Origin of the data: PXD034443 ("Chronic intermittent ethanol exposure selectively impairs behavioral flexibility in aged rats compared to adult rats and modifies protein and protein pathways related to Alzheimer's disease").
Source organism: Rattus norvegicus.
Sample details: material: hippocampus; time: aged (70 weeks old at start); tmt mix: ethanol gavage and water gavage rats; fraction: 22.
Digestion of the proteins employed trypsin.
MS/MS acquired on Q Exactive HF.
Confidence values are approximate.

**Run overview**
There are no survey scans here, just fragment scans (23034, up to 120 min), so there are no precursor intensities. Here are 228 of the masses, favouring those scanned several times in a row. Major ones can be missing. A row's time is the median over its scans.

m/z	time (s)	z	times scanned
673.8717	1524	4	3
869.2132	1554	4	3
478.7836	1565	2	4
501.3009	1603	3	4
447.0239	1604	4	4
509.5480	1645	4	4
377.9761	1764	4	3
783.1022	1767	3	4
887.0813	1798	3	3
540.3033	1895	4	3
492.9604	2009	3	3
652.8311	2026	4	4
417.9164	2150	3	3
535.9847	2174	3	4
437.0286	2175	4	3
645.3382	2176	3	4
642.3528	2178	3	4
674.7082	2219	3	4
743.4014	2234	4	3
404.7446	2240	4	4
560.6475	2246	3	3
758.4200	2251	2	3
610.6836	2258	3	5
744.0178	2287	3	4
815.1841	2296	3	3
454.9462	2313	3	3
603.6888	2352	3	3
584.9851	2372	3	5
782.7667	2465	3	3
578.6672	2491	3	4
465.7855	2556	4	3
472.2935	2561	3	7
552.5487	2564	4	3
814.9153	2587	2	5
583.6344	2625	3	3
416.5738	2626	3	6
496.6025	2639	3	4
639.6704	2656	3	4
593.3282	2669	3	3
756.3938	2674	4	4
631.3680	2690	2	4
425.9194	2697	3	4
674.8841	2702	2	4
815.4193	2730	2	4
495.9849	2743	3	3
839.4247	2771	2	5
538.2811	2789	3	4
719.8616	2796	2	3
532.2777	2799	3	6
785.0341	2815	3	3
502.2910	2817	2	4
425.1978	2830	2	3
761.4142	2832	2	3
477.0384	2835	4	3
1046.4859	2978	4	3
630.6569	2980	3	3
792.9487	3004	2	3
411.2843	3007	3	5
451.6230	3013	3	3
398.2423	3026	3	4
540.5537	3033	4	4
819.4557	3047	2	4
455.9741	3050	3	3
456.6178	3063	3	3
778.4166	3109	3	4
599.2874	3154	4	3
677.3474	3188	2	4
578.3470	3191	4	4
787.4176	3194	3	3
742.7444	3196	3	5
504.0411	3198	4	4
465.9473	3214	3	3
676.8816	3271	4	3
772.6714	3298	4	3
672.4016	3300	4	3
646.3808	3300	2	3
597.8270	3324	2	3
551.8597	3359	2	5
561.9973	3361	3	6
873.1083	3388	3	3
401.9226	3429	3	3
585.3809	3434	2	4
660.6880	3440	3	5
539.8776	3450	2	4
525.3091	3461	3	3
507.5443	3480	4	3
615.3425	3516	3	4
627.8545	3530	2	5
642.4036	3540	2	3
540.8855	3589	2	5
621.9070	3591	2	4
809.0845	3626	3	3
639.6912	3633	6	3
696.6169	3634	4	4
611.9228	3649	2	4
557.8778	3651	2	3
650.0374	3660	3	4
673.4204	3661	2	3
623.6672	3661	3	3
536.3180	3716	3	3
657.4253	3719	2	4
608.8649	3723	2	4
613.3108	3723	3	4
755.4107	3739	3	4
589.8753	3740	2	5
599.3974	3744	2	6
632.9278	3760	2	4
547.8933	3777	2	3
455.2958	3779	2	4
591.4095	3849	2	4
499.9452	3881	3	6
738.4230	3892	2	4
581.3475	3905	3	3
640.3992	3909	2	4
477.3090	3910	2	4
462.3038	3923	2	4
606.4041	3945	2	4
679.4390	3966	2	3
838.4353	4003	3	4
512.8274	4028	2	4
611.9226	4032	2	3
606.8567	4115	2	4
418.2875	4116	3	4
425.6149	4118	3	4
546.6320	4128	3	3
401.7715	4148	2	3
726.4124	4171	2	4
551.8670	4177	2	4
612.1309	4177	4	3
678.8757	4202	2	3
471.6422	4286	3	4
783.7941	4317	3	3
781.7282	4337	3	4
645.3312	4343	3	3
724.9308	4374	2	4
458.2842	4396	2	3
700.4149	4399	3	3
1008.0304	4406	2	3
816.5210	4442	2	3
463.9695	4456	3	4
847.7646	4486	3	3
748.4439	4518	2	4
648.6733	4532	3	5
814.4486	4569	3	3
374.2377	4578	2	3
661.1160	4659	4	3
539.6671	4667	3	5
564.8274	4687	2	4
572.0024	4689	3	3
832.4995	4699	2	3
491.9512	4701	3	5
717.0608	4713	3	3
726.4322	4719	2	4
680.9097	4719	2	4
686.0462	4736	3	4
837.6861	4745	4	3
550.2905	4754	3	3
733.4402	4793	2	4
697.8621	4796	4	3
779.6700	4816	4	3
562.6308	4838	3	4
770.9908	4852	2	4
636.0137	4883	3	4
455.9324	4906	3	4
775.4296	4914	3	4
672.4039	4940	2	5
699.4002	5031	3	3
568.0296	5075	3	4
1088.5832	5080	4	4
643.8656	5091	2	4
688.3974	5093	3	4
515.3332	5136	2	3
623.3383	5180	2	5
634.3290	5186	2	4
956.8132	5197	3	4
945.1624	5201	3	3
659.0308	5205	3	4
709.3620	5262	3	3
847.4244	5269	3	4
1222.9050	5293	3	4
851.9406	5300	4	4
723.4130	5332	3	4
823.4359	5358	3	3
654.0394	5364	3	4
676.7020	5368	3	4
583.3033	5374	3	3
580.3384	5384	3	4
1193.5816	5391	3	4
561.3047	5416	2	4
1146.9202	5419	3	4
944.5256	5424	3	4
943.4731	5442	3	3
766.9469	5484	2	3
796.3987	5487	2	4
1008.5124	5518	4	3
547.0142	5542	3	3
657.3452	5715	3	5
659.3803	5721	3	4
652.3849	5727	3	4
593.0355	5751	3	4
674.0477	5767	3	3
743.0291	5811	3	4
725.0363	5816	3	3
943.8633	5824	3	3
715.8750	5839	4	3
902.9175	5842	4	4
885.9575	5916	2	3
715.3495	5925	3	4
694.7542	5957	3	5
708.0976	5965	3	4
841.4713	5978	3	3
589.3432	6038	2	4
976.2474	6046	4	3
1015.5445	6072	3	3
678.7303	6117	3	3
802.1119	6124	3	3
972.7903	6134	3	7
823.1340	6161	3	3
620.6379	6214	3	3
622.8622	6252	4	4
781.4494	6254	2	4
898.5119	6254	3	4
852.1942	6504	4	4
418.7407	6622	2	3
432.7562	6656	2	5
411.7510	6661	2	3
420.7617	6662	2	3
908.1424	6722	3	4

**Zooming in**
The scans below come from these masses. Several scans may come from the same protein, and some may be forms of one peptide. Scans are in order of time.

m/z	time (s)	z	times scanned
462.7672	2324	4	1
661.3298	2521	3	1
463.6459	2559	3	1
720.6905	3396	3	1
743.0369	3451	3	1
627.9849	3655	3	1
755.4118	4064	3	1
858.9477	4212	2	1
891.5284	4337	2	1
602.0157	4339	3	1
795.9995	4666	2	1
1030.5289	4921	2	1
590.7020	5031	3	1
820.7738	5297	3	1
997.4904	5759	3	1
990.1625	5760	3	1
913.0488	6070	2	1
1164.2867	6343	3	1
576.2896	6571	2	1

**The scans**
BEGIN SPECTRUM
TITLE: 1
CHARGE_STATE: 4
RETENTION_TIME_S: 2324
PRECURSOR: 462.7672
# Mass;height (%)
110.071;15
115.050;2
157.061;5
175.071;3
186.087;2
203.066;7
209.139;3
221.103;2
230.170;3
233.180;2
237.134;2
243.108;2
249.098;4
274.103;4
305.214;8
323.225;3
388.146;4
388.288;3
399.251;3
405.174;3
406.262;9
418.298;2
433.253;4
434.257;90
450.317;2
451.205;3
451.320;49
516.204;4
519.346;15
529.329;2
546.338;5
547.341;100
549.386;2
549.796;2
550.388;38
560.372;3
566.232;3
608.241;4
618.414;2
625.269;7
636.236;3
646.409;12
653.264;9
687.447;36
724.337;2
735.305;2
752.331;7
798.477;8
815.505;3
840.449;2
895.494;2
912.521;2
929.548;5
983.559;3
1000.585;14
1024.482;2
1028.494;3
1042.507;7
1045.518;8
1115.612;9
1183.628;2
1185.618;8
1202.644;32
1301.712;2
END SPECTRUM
Peaks accounted for:
110.07,imm(H)
175.07,internal SD-CO
186.09,internal AN
203.07,internal SD
209.14,internal HV-CO
237.13,internal HV
243.11,internal NQ
274.10,internal SDA
305.21,whole tag
388.15,internal SDAN
406.26,a1
434.26,b1
451.21,internal ANQH
451.32,y1
519.35,a2
529.33,b2-H2O
547.34,b2
549.80,y7-NH3++
550.39,y2
618.41,a3
646.41,b3
687.45,y3
798.48,y4-NH3
815.51,y4
912.52,y5-NH3
929.55,y5
983.56,y6-NH3
1000.59,y6
1115.61,y7
1185.62,y8-NH3
1202.64,y8
1301.71,y9
Best match: (tmtpro)-ELVSDANQHVK(tmtpro) (confident, 99%)

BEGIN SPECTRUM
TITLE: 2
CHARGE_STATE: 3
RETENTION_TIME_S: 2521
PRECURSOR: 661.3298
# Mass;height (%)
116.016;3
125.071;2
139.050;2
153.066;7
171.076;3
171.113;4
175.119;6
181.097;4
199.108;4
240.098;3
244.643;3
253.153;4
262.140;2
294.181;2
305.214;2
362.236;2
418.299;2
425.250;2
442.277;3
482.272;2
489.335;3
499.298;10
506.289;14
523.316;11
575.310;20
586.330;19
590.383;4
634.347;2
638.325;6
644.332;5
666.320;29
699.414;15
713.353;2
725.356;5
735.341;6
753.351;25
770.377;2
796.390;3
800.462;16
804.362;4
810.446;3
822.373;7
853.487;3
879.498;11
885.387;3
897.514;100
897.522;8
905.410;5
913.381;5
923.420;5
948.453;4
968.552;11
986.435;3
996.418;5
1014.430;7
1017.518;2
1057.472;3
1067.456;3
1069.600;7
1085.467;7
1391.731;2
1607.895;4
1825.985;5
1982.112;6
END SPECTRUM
Peaks accounted for:
171.11,internal VA
175.12,y1
181.10,internal PT-H2O
199.11,internal PT
305.21,whole tag
362.24,b1
425.25,y4-NH3
442.28,y4
482.27,y5-NH3
499.30,y5
506.29,b3
586.33,y6
638.33,a4
666.32,b4
699.41,y7
725.36,a5
735.34,b5-H2O
753.35,b5
800.46,y8
879.50,y9-H2O
885.39,a6
897.51,y9
913.38,b6
968.55,y10
986.44,a7
996.42,b7-H2O
1014.43,b7
1057.47,a8
1067.46,b8-H2O
1069.60,y11
1085.47,b8
Best match: (tmtpro)-GSGC(cam)SC(cam)TAPTLSGPVAR (confident, 99%)

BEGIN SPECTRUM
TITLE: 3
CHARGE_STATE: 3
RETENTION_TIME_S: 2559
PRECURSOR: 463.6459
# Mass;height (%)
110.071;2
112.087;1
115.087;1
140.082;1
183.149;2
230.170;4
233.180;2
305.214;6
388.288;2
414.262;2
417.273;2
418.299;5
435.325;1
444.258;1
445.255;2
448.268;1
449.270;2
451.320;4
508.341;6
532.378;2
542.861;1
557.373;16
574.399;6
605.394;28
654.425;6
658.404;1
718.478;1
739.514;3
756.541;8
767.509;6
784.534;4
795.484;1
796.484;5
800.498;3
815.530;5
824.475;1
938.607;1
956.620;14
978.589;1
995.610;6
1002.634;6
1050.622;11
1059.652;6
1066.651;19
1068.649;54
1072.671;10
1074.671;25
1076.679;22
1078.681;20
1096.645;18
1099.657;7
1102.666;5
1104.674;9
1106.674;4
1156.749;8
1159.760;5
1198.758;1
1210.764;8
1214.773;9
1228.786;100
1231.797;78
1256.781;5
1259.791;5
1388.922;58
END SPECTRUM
Peaks accounted for:
112.09,imm(R-NH3)
305.21,whole tag
418.30,b1
451.32,y1
508.34,y2
557.37,b2-NH3
574.40,b2
605.39,y3
654.43,b3-NH3
718.48,y4
756.54,a4
767.51,b4-NH3
784.53,b4
815.53,y5
938.61,b6
1388.92,parent
Best match: (tmtpro)-LRPLPGK(tmtpro) (probable, 90%)

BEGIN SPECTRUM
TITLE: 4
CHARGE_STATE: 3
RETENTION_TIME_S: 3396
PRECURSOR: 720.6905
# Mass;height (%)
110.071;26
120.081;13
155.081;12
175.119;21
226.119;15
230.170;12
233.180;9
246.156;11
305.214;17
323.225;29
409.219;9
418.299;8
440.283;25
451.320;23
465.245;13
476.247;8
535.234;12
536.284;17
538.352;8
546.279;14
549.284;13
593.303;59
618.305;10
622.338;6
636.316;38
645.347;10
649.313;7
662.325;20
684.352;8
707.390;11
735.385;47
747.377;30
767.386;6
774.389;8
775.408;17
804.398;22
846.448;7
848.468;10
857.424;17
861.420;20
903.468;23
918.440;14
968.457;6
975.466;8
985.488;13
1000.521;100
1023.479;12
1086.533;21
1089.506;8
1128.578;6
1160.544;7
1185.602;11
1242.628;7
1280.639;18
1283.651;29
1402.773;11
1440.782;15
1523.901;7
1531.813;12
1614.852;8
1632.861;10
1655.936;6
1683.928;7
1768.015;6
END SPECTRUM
Peaks accounted for:
155.08,internal GP
175.12,y1
226.12,internal AGP
246.16,y2
305.21,whole tag
465.25,b1
476.25,y4
536.28,b2
593.30,b3
662.33,y5
747.38,b5
775.41,y6
804.40,b6
846.45,y7
861.42,b7
903.47,y8
918.44,b8
975.47,b9
1000.52,y9
1089.51,b11
1128.58,y11
1160.54,b12
1185.60,y12
1242.63,y13
Best match: (tmtpro)-C(cam)AGPGGGGGGGAPGALWTEAR (confident, 99%)

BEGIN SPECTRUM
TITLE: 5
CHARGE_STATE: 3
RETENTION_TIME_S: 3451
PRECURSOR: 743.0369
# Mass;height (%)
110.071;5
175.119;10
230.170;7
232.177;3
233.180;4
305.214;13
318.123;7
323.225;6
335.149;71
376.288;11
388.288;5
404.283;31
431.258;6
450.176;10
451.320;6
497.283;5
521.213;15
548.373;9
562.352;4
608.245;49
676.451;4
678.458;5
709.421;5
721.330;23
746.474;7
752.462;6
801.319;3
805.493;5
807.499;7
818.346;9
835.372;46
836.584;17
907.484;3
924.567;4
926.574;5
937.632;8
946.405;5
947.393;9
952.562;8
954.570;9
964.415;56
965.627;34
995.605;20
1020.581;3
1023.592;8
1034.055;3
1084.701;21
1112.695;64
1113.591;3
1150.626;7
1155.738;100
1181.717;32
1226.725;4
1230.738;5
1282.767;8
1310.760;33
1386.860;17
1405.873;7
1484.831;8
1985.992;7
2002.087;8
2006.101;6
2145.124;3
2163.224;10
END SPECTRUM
Peaks accounted for:
175.12,y1
305.21,whole tag
318.12,y2-NH3
335.15,y2
376.29,a1
404.28,b1
450.18,y3
521.21,y4
562.35,internal K(tmtpro)E
608.25,y5
709.42,internal K(tmtpro)EF
721.33,y6
818.35,y7-NH3
835.37,y7
836.58,b2
937.63,a3
946.41,y8-H2O
947.39,y8-NH3
964.42,y8
965.63,b3
1084.70,a4
1112.70,b4
Best match: (tmtpro)-VK(tmtpro)EFC(triox)ENLSADC(cam)R (probable, 90%)

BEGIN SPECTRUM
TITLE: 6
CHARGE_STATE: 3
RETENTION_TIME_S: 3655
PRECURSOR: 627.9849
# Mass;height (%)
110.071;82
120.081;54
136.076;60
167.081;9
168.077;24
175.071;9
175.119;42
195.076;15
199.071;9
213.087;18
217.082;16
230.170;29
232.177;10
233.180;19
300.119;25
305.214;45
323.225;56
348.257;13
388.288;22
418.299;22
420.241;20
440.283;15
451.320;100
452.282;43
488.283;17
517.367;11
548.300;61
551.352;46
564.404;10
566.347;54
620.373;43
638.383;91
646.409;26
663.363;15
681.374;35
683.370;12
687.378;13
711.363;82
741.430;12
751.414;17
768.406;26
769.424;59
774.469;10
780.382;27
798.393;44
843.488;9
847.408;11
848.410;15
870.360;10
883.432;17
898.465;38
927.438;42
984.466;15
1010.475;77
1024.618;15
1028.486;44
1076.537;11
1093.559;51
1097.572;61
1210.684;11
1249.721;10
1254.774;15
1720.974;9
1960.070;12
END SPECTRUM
Peaks accounted for:
120.08,imm(F)
305.21,whole tag
451.32,y1
452.28,b1
551.35,b2
566.35,y2
620.37,b3-H2O
638.38,b3
663.36,y3-H2O
681.37,y3
741.43,a4
751.41,b4-H2O
768.41,y4
769.42,b4
883.43,y5
898.47,b5
Best match: (tmtpro)-FVSMETDSDDK(tmtpro) (confident, 99%)

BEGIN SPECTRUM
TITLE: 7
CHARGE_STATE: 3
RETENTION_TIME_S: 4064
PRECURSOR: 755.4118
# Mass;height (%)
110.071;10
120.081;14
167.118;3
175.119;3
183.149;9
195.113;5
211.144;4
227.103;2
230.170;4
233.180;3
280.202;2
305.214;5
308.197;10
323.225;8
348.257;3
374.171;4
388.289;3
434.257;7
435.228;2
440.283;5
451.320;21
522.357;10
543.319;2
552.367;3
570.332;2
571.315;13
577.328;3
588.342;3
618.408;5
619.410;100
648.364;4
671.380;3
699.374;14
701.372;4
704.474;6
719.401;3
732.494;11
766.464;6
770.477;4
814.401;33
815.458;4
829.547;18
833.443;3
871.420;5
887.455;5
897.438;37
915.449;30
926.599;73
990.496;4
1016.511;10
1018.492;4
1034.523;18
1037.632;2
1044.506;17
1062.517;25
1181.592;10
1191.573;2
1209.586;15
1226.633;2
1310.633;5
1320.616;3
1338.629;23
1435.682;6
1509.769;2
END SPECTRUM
Peaks accounted for:
110.07,imm(H)
120.08,imm(F)
167.12,internal PP-CO
183.15,internal PL-CO
195.11,internal PP
211.14,internal PL
227.10,internal EP
305.21,whole tag
308.20,internal PPL
374.17,internal FEP
434.26,b1
451.32,y1
522.36,y2
543.32,a2
571.32,b2
619.41,y3
671.38,a3
699.37,b3
732.49,y4
814.40,b4
829.55,y5
887.46,a5
897.44,b5-H2O
915.45,b5
926.60,y6
1034.52,a6
1037.63,y7-H2O
1044.51,b6-H2O
1062.52,b6
1181.59,a7
1191.57,b7-H2O
1209.59,b7
1310.63,a8
1320.62,b8-H2O
1338.63,b8
1435.68,b9
Best match: (tmtpro)-EHQDTFFEPPLPAK(tmtpro) (confident, 99%)

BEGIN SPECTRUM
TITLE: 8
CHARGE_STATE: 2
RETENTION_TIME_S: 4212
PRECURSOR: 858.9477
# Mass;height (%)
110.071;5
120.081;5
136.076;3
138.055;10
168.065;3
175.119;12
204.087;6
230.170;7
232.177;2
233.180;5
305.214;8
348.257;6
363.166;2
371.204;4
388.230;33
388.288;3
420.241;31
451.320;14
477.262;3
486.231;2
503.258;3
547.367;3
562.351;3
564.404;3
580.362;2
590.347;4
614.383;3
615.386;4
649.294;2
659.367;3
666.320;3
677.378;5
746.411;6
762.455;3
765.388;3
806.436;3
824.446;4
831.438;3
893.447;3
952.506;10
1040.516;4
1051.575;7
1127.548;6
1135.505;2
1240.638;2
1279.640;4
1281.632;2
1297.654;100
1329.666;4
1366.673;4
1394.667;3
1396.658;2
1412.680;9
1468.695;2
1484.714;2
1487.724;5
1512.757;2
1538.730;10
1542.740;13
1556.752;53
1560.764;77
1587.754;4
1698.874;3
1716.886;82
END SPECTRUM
Peaks accounted for:
120.08,imm(F)
136.08,imm(Y)
175.12,y1
305.21,whole tag
363.17,internal SFQ
371.20,y3-NH3
388.23,y3
420.24,b1
477.26,b2
486.23,y4-NH3
503.26,y4
562.35,a3
590.35,b3
649.29,y5-NH3
659.37,b4-H2O
666.32,y5
677.38,b4
765.39,y6
806.44,b5-H2O
824.45,b5
893.45,y7
952.51,b6
1040.52,y8
1051.58,b7
1127.55,y9
1240.64,y10
1279.64,y11-H2O
1297.65,y11
1329.67,b9
1716.89,parent
Best match: (tmtpro)-N(deam)GISFQVYDNVR (confident, 99%)

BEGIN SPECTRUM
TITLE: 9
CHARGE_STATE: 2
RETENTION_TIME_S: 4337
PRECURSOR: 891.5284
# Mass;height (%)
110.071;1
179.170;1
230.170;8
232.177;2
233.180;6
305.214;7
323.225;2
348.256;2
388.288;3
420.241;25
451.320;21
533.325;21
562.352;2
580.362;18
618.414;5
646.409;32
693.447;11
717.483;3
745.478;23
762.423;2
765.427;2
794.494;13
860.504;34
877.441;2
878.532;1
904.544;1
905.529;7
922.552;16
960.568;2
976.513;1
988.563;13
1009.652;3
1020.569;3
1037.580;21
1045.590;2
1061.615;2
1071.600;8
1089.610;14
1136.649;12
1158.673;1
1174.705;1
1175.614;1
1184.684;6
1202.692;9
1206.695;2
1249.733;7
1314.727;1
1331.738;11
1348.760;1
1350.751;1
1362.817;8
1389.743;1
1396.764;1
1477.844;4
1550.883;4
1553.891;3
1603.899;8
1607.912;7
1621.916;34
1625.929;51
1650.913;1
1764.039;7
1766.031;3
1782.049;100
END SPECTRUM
Peaks accounted for:
305.21,whole tag
420.24,b1
451.32,y1
533.33,b2
562.35,y2-H2O
580.36,y2
618.41,a3
646.41,b3
693.45,y3
717.48,a4
745.48,b4
794.49,y4
860.50,b5
904.54,y5-H2O
905.53,y5-NH3
922.55,y5
960.57,a6
988.56,b6
1037.58,y6
1061.62,a7
1071.60,b7-H2O
1089.61,b7
1136.65,y7
1174.71,a8
1184.68,b8-H2O
1202.69,b8
1249.73,y8
1331.74,b9
1362.82,y9
1782.05,parent
Best match: (tmtpro)-DLLVDQTIEK(tmtpro) (probable, 90%) / (tmtpro)-DLIVDQTIEK(tmtpro) (unlikely, 10%)
Mass alone cannot separate the I and L versions.

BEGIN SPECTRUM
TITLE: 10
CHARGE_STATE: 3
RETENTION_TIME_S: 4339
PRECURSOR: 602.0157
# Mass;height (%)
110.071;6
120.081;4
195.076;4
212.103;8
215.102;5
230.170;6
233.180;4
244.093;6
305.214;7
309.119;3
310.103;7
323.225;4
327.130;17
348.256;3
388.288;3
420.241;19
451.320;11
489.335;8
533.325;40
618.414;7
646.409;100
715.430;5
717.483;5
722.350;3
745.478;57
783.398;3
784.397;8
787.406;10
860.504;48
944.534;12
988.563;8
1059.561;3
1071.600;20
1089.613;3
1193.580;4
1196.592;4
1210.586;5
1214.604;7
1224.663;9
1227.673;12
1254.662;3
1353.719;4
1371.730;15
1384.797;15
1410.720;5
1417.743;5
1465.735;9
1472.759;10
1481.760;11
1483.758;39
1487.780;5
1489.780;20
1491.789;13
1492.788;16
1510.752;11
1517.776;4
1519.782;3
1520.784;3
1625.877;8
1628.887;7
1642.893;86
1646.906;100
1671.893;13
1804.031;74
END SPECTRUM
Peaks accounted for:
305.21,whole tag
420.24,b1
451.32,y1
533.33,b2
618.41,a3
646.41,b3
715.43,y3
717.48,a4
745.48,b4
860.50,b5
944.53,y5
988.56,b6
1059.56,y6
1071.60,b7-H2O
1089.61,b7
1353.72,b9
1384.80,y9
1804.03,parent
Best match: (tmtpro)-DLIVDQTIEK(tmtpro) plus a sodium ion in place of a proton (+21.982 Da), site not determined (possible, 45%) / (tmtpro)-DLLVDQTIEK(tmtpro) and a sodium ion in place of a proton (+21.982 Da), position not fixed by the fragments (possible, 45%)
Mass alone cannot separate the I and L versions.

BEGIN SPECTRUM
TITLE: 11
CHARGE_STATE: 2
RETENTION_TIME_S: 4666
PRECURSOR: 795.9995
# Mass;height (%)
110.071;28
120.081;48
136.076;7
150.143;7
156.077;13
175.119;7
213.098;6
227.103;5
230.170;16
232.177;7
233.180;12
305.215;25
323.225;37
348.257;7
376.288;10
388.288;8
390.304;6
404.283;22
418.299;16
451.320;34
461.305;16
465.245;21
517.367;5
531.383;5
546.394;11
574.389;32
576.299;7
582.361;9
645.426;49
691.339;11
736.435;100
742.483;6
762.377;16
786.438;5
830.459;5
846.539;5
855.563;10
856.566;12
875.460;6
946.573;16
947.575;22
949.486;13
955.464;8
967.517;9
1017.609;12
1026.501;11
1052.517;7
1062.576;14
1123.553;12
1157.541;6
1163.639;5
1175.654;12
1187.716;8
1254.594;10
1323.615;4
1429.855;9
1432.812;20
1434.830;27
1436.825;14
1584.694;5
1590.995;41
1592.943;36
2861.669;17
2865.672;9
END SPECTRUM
Peaks accounted for:
305.22,whole tag
376.29,a1
404.28,b1
451.32,y1
461.31,b2
546.39,a3
574.39,b3
582.36,y2
645.43,b4
736.44,y4
742.48,b5
855.56,b6
946.57,y6
1017.61,y7
1187.72,y9
1591.00,parent
Best match: (tmtpro)-VGLAPLPGMK(tmtpro) (confident, 99%)

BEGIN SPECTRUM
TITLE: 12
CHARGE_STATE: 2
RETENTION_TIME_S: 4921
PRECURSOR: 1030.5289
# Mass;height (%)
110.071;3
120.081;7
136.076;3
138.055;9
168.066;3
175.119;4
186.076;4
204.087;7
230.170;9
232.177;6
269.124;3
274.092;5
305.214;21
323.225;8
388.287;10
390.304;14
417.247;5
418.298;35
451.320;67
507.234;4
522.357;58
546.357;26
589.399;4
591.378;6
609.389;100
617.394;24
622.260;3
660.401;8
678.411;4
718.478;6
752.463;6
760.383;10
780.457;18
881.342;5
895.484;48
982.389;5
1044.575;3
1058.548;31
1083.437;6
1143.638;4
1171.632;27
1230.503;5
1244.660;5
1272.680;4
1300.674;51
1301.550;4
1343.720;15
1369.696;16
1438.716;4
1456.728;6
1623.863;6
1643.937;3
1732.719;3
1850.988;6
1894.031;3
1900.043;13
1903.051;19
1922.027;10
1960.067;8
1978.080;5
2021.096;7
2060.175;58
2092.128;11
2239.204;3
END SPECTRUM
Peaks accounted for:
136.08,imm(Y)
305.21,whole tag
390.30,a1
418.30,b1
451.32,y1
522.36,y2
546.36,b2
589.40,a3
591.38,y3-H2O
609.39,y3
617.39,b3
752.46,a4
760.38,y4
780.46,b4
895.48,b5
1058.55,b6
1143.64,a7
1171.63,b7
1272.68,a8
1300.67,b8
Best match: (tmtpro)-IQAYDYLEC(triox)SAK(tmtpro) (probable, 90%)

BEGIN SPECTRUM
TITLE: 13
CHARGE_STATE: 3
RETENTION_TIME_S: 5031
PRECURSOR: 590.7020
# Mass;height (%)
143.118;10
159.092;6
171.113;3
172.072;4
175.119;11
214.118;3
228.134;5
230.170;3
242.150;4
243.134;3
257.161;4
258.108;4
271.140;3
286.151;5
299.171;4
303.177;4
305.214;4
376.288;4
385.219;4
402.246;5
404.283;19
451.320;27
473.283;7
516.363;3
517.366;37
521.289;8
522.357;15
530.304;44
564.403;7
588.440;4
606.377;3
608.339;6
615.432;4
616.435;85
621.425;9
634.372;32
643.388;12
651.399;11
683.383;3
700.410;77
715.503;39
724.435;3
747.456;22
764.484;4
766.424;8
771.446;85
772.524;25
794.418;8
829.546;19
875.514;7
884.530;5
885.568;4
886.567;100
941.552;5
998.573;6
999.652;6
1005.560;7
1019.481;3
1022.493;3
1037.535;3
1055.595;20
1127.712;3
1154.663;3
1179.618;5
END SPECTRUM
Peaks accounted for:
143.12,internal GI-CO
171.11,internal GI
172.07,internal GGG
175.12,y1
214.12,internal VGG
228.13,internal VQ
242.15,internal GIA
271.14,internal VGGG
286.15,y2-NH3
299.17,internal AVQ
303.18,y2
305.21,whole tag
376.29,a1
385.22,y3-NH3
402.25,y3
404.28,b1
473.28,y4
517.37,b2
530.30,y5
588.44,a3
616.44,b3
643.39,y6
683.38,y7-NH3
700.41,y7
715.50,b4
771.45,y8
772.52,b5
829.55,b6
884.53,y9
886.57,b7
941.55,y10
998.57,y11
999.65,b8
1055.60,y12
1127.71,b10
1154.66,y13
Best match: (tmtpro)-VLVVGGGIAGLGAVQR (confident, 99%)

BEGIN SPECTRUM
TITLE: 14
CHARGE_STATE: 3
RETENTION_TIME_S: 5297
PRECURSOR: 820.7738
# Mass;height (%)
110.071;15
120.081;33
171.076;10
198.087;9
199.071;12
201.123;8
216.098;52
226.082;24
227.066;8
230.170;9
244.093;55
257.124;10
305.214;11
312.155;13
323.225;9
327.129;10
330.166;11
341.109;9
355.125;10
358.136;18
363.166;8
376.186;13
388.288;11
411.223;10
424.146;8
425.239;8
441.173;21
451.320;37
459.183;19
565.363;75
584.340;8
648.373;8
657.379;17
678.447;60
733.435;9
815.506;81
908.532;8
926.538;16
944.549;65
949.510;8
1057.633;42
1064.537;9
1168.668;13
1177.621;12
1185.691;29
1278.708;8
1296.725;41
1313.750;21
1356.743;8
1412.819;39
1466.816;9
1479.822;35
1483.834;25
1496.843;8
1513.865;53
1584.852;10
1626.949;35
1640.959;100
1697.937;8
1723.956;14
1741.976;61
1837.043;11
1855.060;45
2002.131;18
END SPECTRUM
Peaks accounted for: none
Best match: unidentified

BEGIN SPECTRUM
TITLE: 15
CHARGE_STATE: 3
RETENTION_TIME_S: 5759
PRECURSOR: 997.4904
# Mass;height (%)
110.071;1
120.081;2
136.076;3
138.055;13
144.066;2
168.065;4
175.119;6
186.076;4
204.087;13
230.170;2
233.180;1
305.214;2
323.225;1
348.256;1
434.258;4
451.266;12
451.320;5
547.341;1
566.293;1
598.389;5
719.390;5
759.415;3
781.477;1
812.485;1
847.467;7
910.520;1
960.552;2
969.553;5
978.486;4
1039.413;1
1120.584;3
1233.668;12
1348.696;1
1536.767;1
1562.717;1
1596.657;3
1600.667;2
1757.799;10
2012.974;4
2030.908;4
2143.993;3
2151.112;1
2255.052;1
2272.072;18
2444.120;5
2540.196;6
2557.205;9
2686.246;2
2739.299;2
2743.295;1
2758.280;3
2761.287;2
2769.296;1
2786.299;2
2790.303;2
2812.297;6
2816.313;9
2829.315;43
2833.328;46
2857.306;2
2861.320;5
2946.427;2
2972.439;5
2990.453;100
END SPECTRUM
Peaks accounted for: none
Best match: no confident match

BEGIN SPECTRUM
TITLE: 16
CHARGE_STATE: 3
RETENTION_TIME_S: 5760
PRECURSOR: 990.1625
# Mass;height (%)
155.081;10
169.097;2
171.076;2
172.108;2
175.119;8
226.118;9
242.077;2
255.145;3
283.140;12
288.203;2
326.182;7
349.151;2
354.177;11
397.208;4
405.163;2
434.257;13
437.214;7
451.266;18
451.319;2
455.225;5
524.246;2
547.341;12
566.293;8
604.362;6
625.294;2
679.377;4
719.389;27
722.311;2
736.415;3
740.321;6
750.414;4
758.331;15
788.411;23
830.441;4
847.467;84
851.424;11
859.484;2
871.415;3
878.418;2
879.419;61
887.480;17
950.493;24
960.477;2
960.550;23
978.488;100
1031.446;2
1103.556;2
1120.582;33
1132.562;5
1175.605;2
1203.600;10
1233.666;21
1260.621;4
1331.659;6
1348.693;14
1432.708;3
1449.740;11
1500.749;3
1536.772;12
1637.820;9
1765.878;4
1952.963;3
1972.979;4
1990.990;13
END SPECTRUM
Peaks accounted for:
155.08,internal PG
169.10,internal PA
175.12,y1
226.12,internal PGA
283.14,internal PGAG
288.20,y2
354.18,internal PGAGA
397.21,internal PALD
405.16,internal TSTD
434.26,b1
451.27,y3
455.23,internal PGAGAT
547.34,b2
566.29,y4
604.36,b3
679.38,y5
719.39,b4
750.41,y6
830.44,y7-NH3
847.47,y7
851.42,a5
879.42,b5
950.49,a6
960.48,b6-H2O
960.55,y8
978.49,b6
1103.56,y9-NH3
1120.58,y9
1132.56,b8
1175.61,a9
1203.60,b9
1233.67,y10
1260.62,b10
1331.66,b11
1348.69,y11
1432.71,b12
1449.74,y12
1536.77,y13
1637.82,y14
1765.88,y16
1972.98,y19-H2O
1990.99,y19
Best match: (tmtpro)-EIGDC(cam)VPGAGATSTDLC(cam)LPALDYLR (confident, 99%)

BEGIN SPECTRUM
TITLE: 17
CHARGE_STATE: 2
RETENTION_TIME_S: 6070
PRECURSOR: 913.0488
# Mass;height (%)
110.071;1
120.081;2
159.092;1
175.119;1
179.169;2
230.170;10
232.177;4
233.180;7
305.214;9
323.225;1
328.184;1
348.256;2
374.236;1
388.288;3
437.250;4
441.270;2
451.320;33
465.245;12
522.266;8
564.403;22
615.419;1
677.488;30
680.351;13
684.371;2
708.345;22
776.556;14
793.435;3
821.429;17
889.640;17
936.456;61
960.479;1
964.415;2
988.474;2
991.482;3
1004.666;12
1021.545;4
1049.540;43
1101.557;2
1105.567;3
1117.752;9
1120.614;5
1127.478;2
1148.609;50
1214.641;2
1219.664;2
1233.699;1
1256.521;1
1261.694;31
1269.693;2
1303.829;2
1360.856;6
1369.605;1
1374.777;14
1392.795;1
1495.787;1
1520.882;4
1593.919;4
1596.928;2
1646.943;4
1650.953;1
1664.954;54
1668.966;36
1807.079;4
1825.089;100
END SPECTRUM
Peaks accounted for:
159.09,imm(W)
305.21,whole tag
328.18,internal DLV
437.25,a1
441.27,internal LDLV
451.32,y1
465.25,b1
522.27,b2
564.40,y2
677.49,y3
680.35,a3
708.35,b3
776.56,y4
793.44,a4
821.43,b4
889.64,y5
936.46,b5
1004.67,y6
1021.55,a6
1049.54,b6
1117.75,y7
1120.61,a7
1148.61,b7
1233.70,a8
1261.69,b8
1303.83,y8
1360.86,y9
1374.78,b9
1825.09,parent
Best match: (tmtpro)-C(cam)GWLDLVLLK(tmtpro) (confident, 99%)

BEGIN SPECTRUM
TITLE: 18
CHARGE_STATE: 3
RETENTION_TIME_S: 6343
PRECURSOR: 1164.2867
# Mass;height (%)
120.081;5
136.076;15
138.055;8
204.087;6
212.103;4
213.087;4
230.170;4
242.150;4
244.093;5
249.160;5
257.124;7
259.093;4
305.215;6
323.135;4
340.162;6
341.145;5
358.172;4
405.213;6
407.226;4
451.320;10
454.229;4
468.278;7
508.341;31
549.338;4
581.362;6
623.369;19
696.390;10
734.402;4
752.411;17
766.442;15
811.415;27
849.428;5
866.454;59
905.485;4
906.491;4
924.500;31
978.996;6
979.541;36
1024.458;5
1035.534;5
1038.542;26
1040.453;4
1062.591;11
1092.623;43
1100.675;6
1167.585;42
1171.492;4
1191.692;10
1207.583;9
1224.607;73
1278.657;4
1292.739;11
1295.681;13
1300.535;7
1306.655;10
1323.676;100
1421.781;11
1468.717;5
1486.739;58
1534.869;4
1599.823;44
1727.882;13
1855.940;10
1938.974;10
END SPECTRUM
Peaks accounted for:
136.08,imm(Y)
242.15,internal IQ
244.09,internal NE
257.12,internal QQ
305.22,whole tag
340.16,internal QQT-H2O
358.17,internal QQT
405.21,internal YIQ
451.32,y1
468.28,b1
508.34,y2
581.36,b2
623.37,y3
696.39,b3
734.40,y4-H2O
752.41,y4
811.42,b4
849.43,y5-NH3
866.45,y5
906.49,b5-H2O
924.50,b5
979.54,y6
1038.54,b6
1092.62,y7
1167.59,b7
1191.69,y8
1207.58,b8-NH3
1224.61,b8
1292.74,y9
1295.68,a9
1306.66,b9-NH3
1323.68,b9
1421.78,y10
1468.72,b10-H2O
1486.74,b10
1534.87,y11
1599.82,b11
1727.88,b12
1855.94,b13
1938.97,b14-H2O
Best match: (tmtpro)-YLDDLNEGVYIQQTLETVLLNEDGK(tmtpro) (confident, 99%)

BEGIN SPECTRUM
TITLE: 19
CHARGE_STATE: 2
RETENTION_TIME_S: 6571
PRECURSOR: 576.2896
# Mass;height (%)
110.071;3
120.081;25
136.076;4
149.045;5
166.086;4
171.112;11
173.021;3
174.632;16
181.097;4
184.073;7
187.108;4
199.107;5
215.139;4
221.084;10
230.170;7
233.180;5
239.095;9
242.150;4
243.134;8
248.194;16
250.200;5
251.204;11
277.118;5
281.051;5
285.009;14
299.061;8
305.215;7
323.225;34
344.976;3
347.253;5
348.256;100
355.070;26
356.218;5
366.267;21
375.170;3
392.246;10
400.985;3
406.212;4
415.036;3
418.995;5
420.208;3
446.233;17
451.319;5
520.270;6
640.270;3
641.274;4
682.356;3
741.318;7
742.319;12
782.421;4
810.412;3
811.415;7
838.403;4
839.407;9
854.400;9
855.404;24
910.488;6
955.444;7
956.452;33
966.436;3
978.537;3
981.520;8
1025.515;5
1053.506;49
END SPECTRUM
Peaks accounted for: none
Best match: unassigned

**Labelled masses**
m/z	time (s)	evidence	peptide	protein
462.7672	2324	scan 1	(tmtpro)-ELVSDANQHVK(tmtpro)	Ppp2r1a
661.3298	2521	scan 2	(tmtpro)-GSGC(cam)SC(cam)TAPTLSGPVAR	Arfgef3
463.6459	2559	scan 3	(tmtpro)-LRPLPGK(tmtpro)	Ptprg
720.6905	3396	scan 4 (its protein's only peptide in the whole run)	(tmtpro)-C(cam)AGPGGGGGGGAPGALWTEAR	Tamalin (rests on one peptide)
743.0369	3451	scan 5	(tmtpro)-VK(tmtpro)EFC(triox)ENLSADC(cam)R	Ppp2r1a
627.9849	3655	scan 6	(tmtpro)-FVSMETDSDDK(tmtpro)	Arfgef3
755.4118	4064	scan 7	(tmtpro)-EHQDTFFEPPLPAK(tmtpro)	Paox
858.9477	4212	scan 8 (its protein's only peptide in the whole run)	(tmtpro)-N(deam)GISFQVYDNVR	Adhfe1 (rests on one peptide)
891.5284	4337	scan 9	(tmtpro)-DLLVDQTIEK(tmtpro)	Numbl (or a close relative)
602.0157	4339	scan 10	(tmtpro)-DLIVDQTIEK(tmtpro) with a sodium ion in place of a proton (+21.982 Da) (unlocalised) (I or L uncertain)	Numbl (or a close relative)
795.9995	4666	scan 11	(tmtpro)-VGLAPLPGMK(tmtpro)	Ptprg
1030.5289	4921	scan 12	(tmtpro)-IQAYDYLEC(triox)SAK(tmtpro)	Rhob
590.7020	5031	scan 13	(tmtpro)-VLVVGGGIAGLGAVQR	Paox
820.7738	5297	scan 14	unlabelled	-
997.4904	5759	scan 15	unlabelled	-
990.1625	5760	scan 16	(tmtpro)-EIGDC(cam)VPGAGATSTDLC(cam)LPALDYLR	Arfgef3
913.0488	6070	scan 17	(tmtpro)-C(cam)GWLDLVLLK(tmtpro)	Adss2
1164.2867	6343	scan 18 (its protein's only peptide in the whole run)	(tmtpro)-YLDDLNEGVYIQQTLETVLLNEDGK(tmtpro)	Washc5 (rests on one peptide)
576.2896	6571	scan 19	unlabelled	-

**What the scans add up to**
- Scans 1 and 5: 2 peptides of Protein phosphatase 2 scaffold subunit A alpha (Ppp2r1a, A0ABK0M661). These scans cover residues 306-318 and 332-342 of its 593 residues.
- Scans 2, 6 and 16: 3 peptides of ARFGEF family member 3 (Arfgef3, A0A8I5ZMK5). These scans cover residues 81-91, 304-320 and 1368-1392 of its 2171 residues.
- Scans 3 and 11: 2 peptides of Receptor-type tyrosine-protein phosphatase gamma (Ptprg, F1LP13). These scans cover residues 890-896 and 1189-1198 of its 1442 residues.
- Scans 7 and 13: 2 peptides of Polyamine oxidase (Paox, A0A8I6AEP5). These scans cover residues 69-84 and 347-360 of its 564 residues.
- Scans 9 and 10: 2 peptides of Numb-like protein (Numbl, A1L1I3). These scans cover residues 134-143 of its 614 residues. Each could also come from a close relative.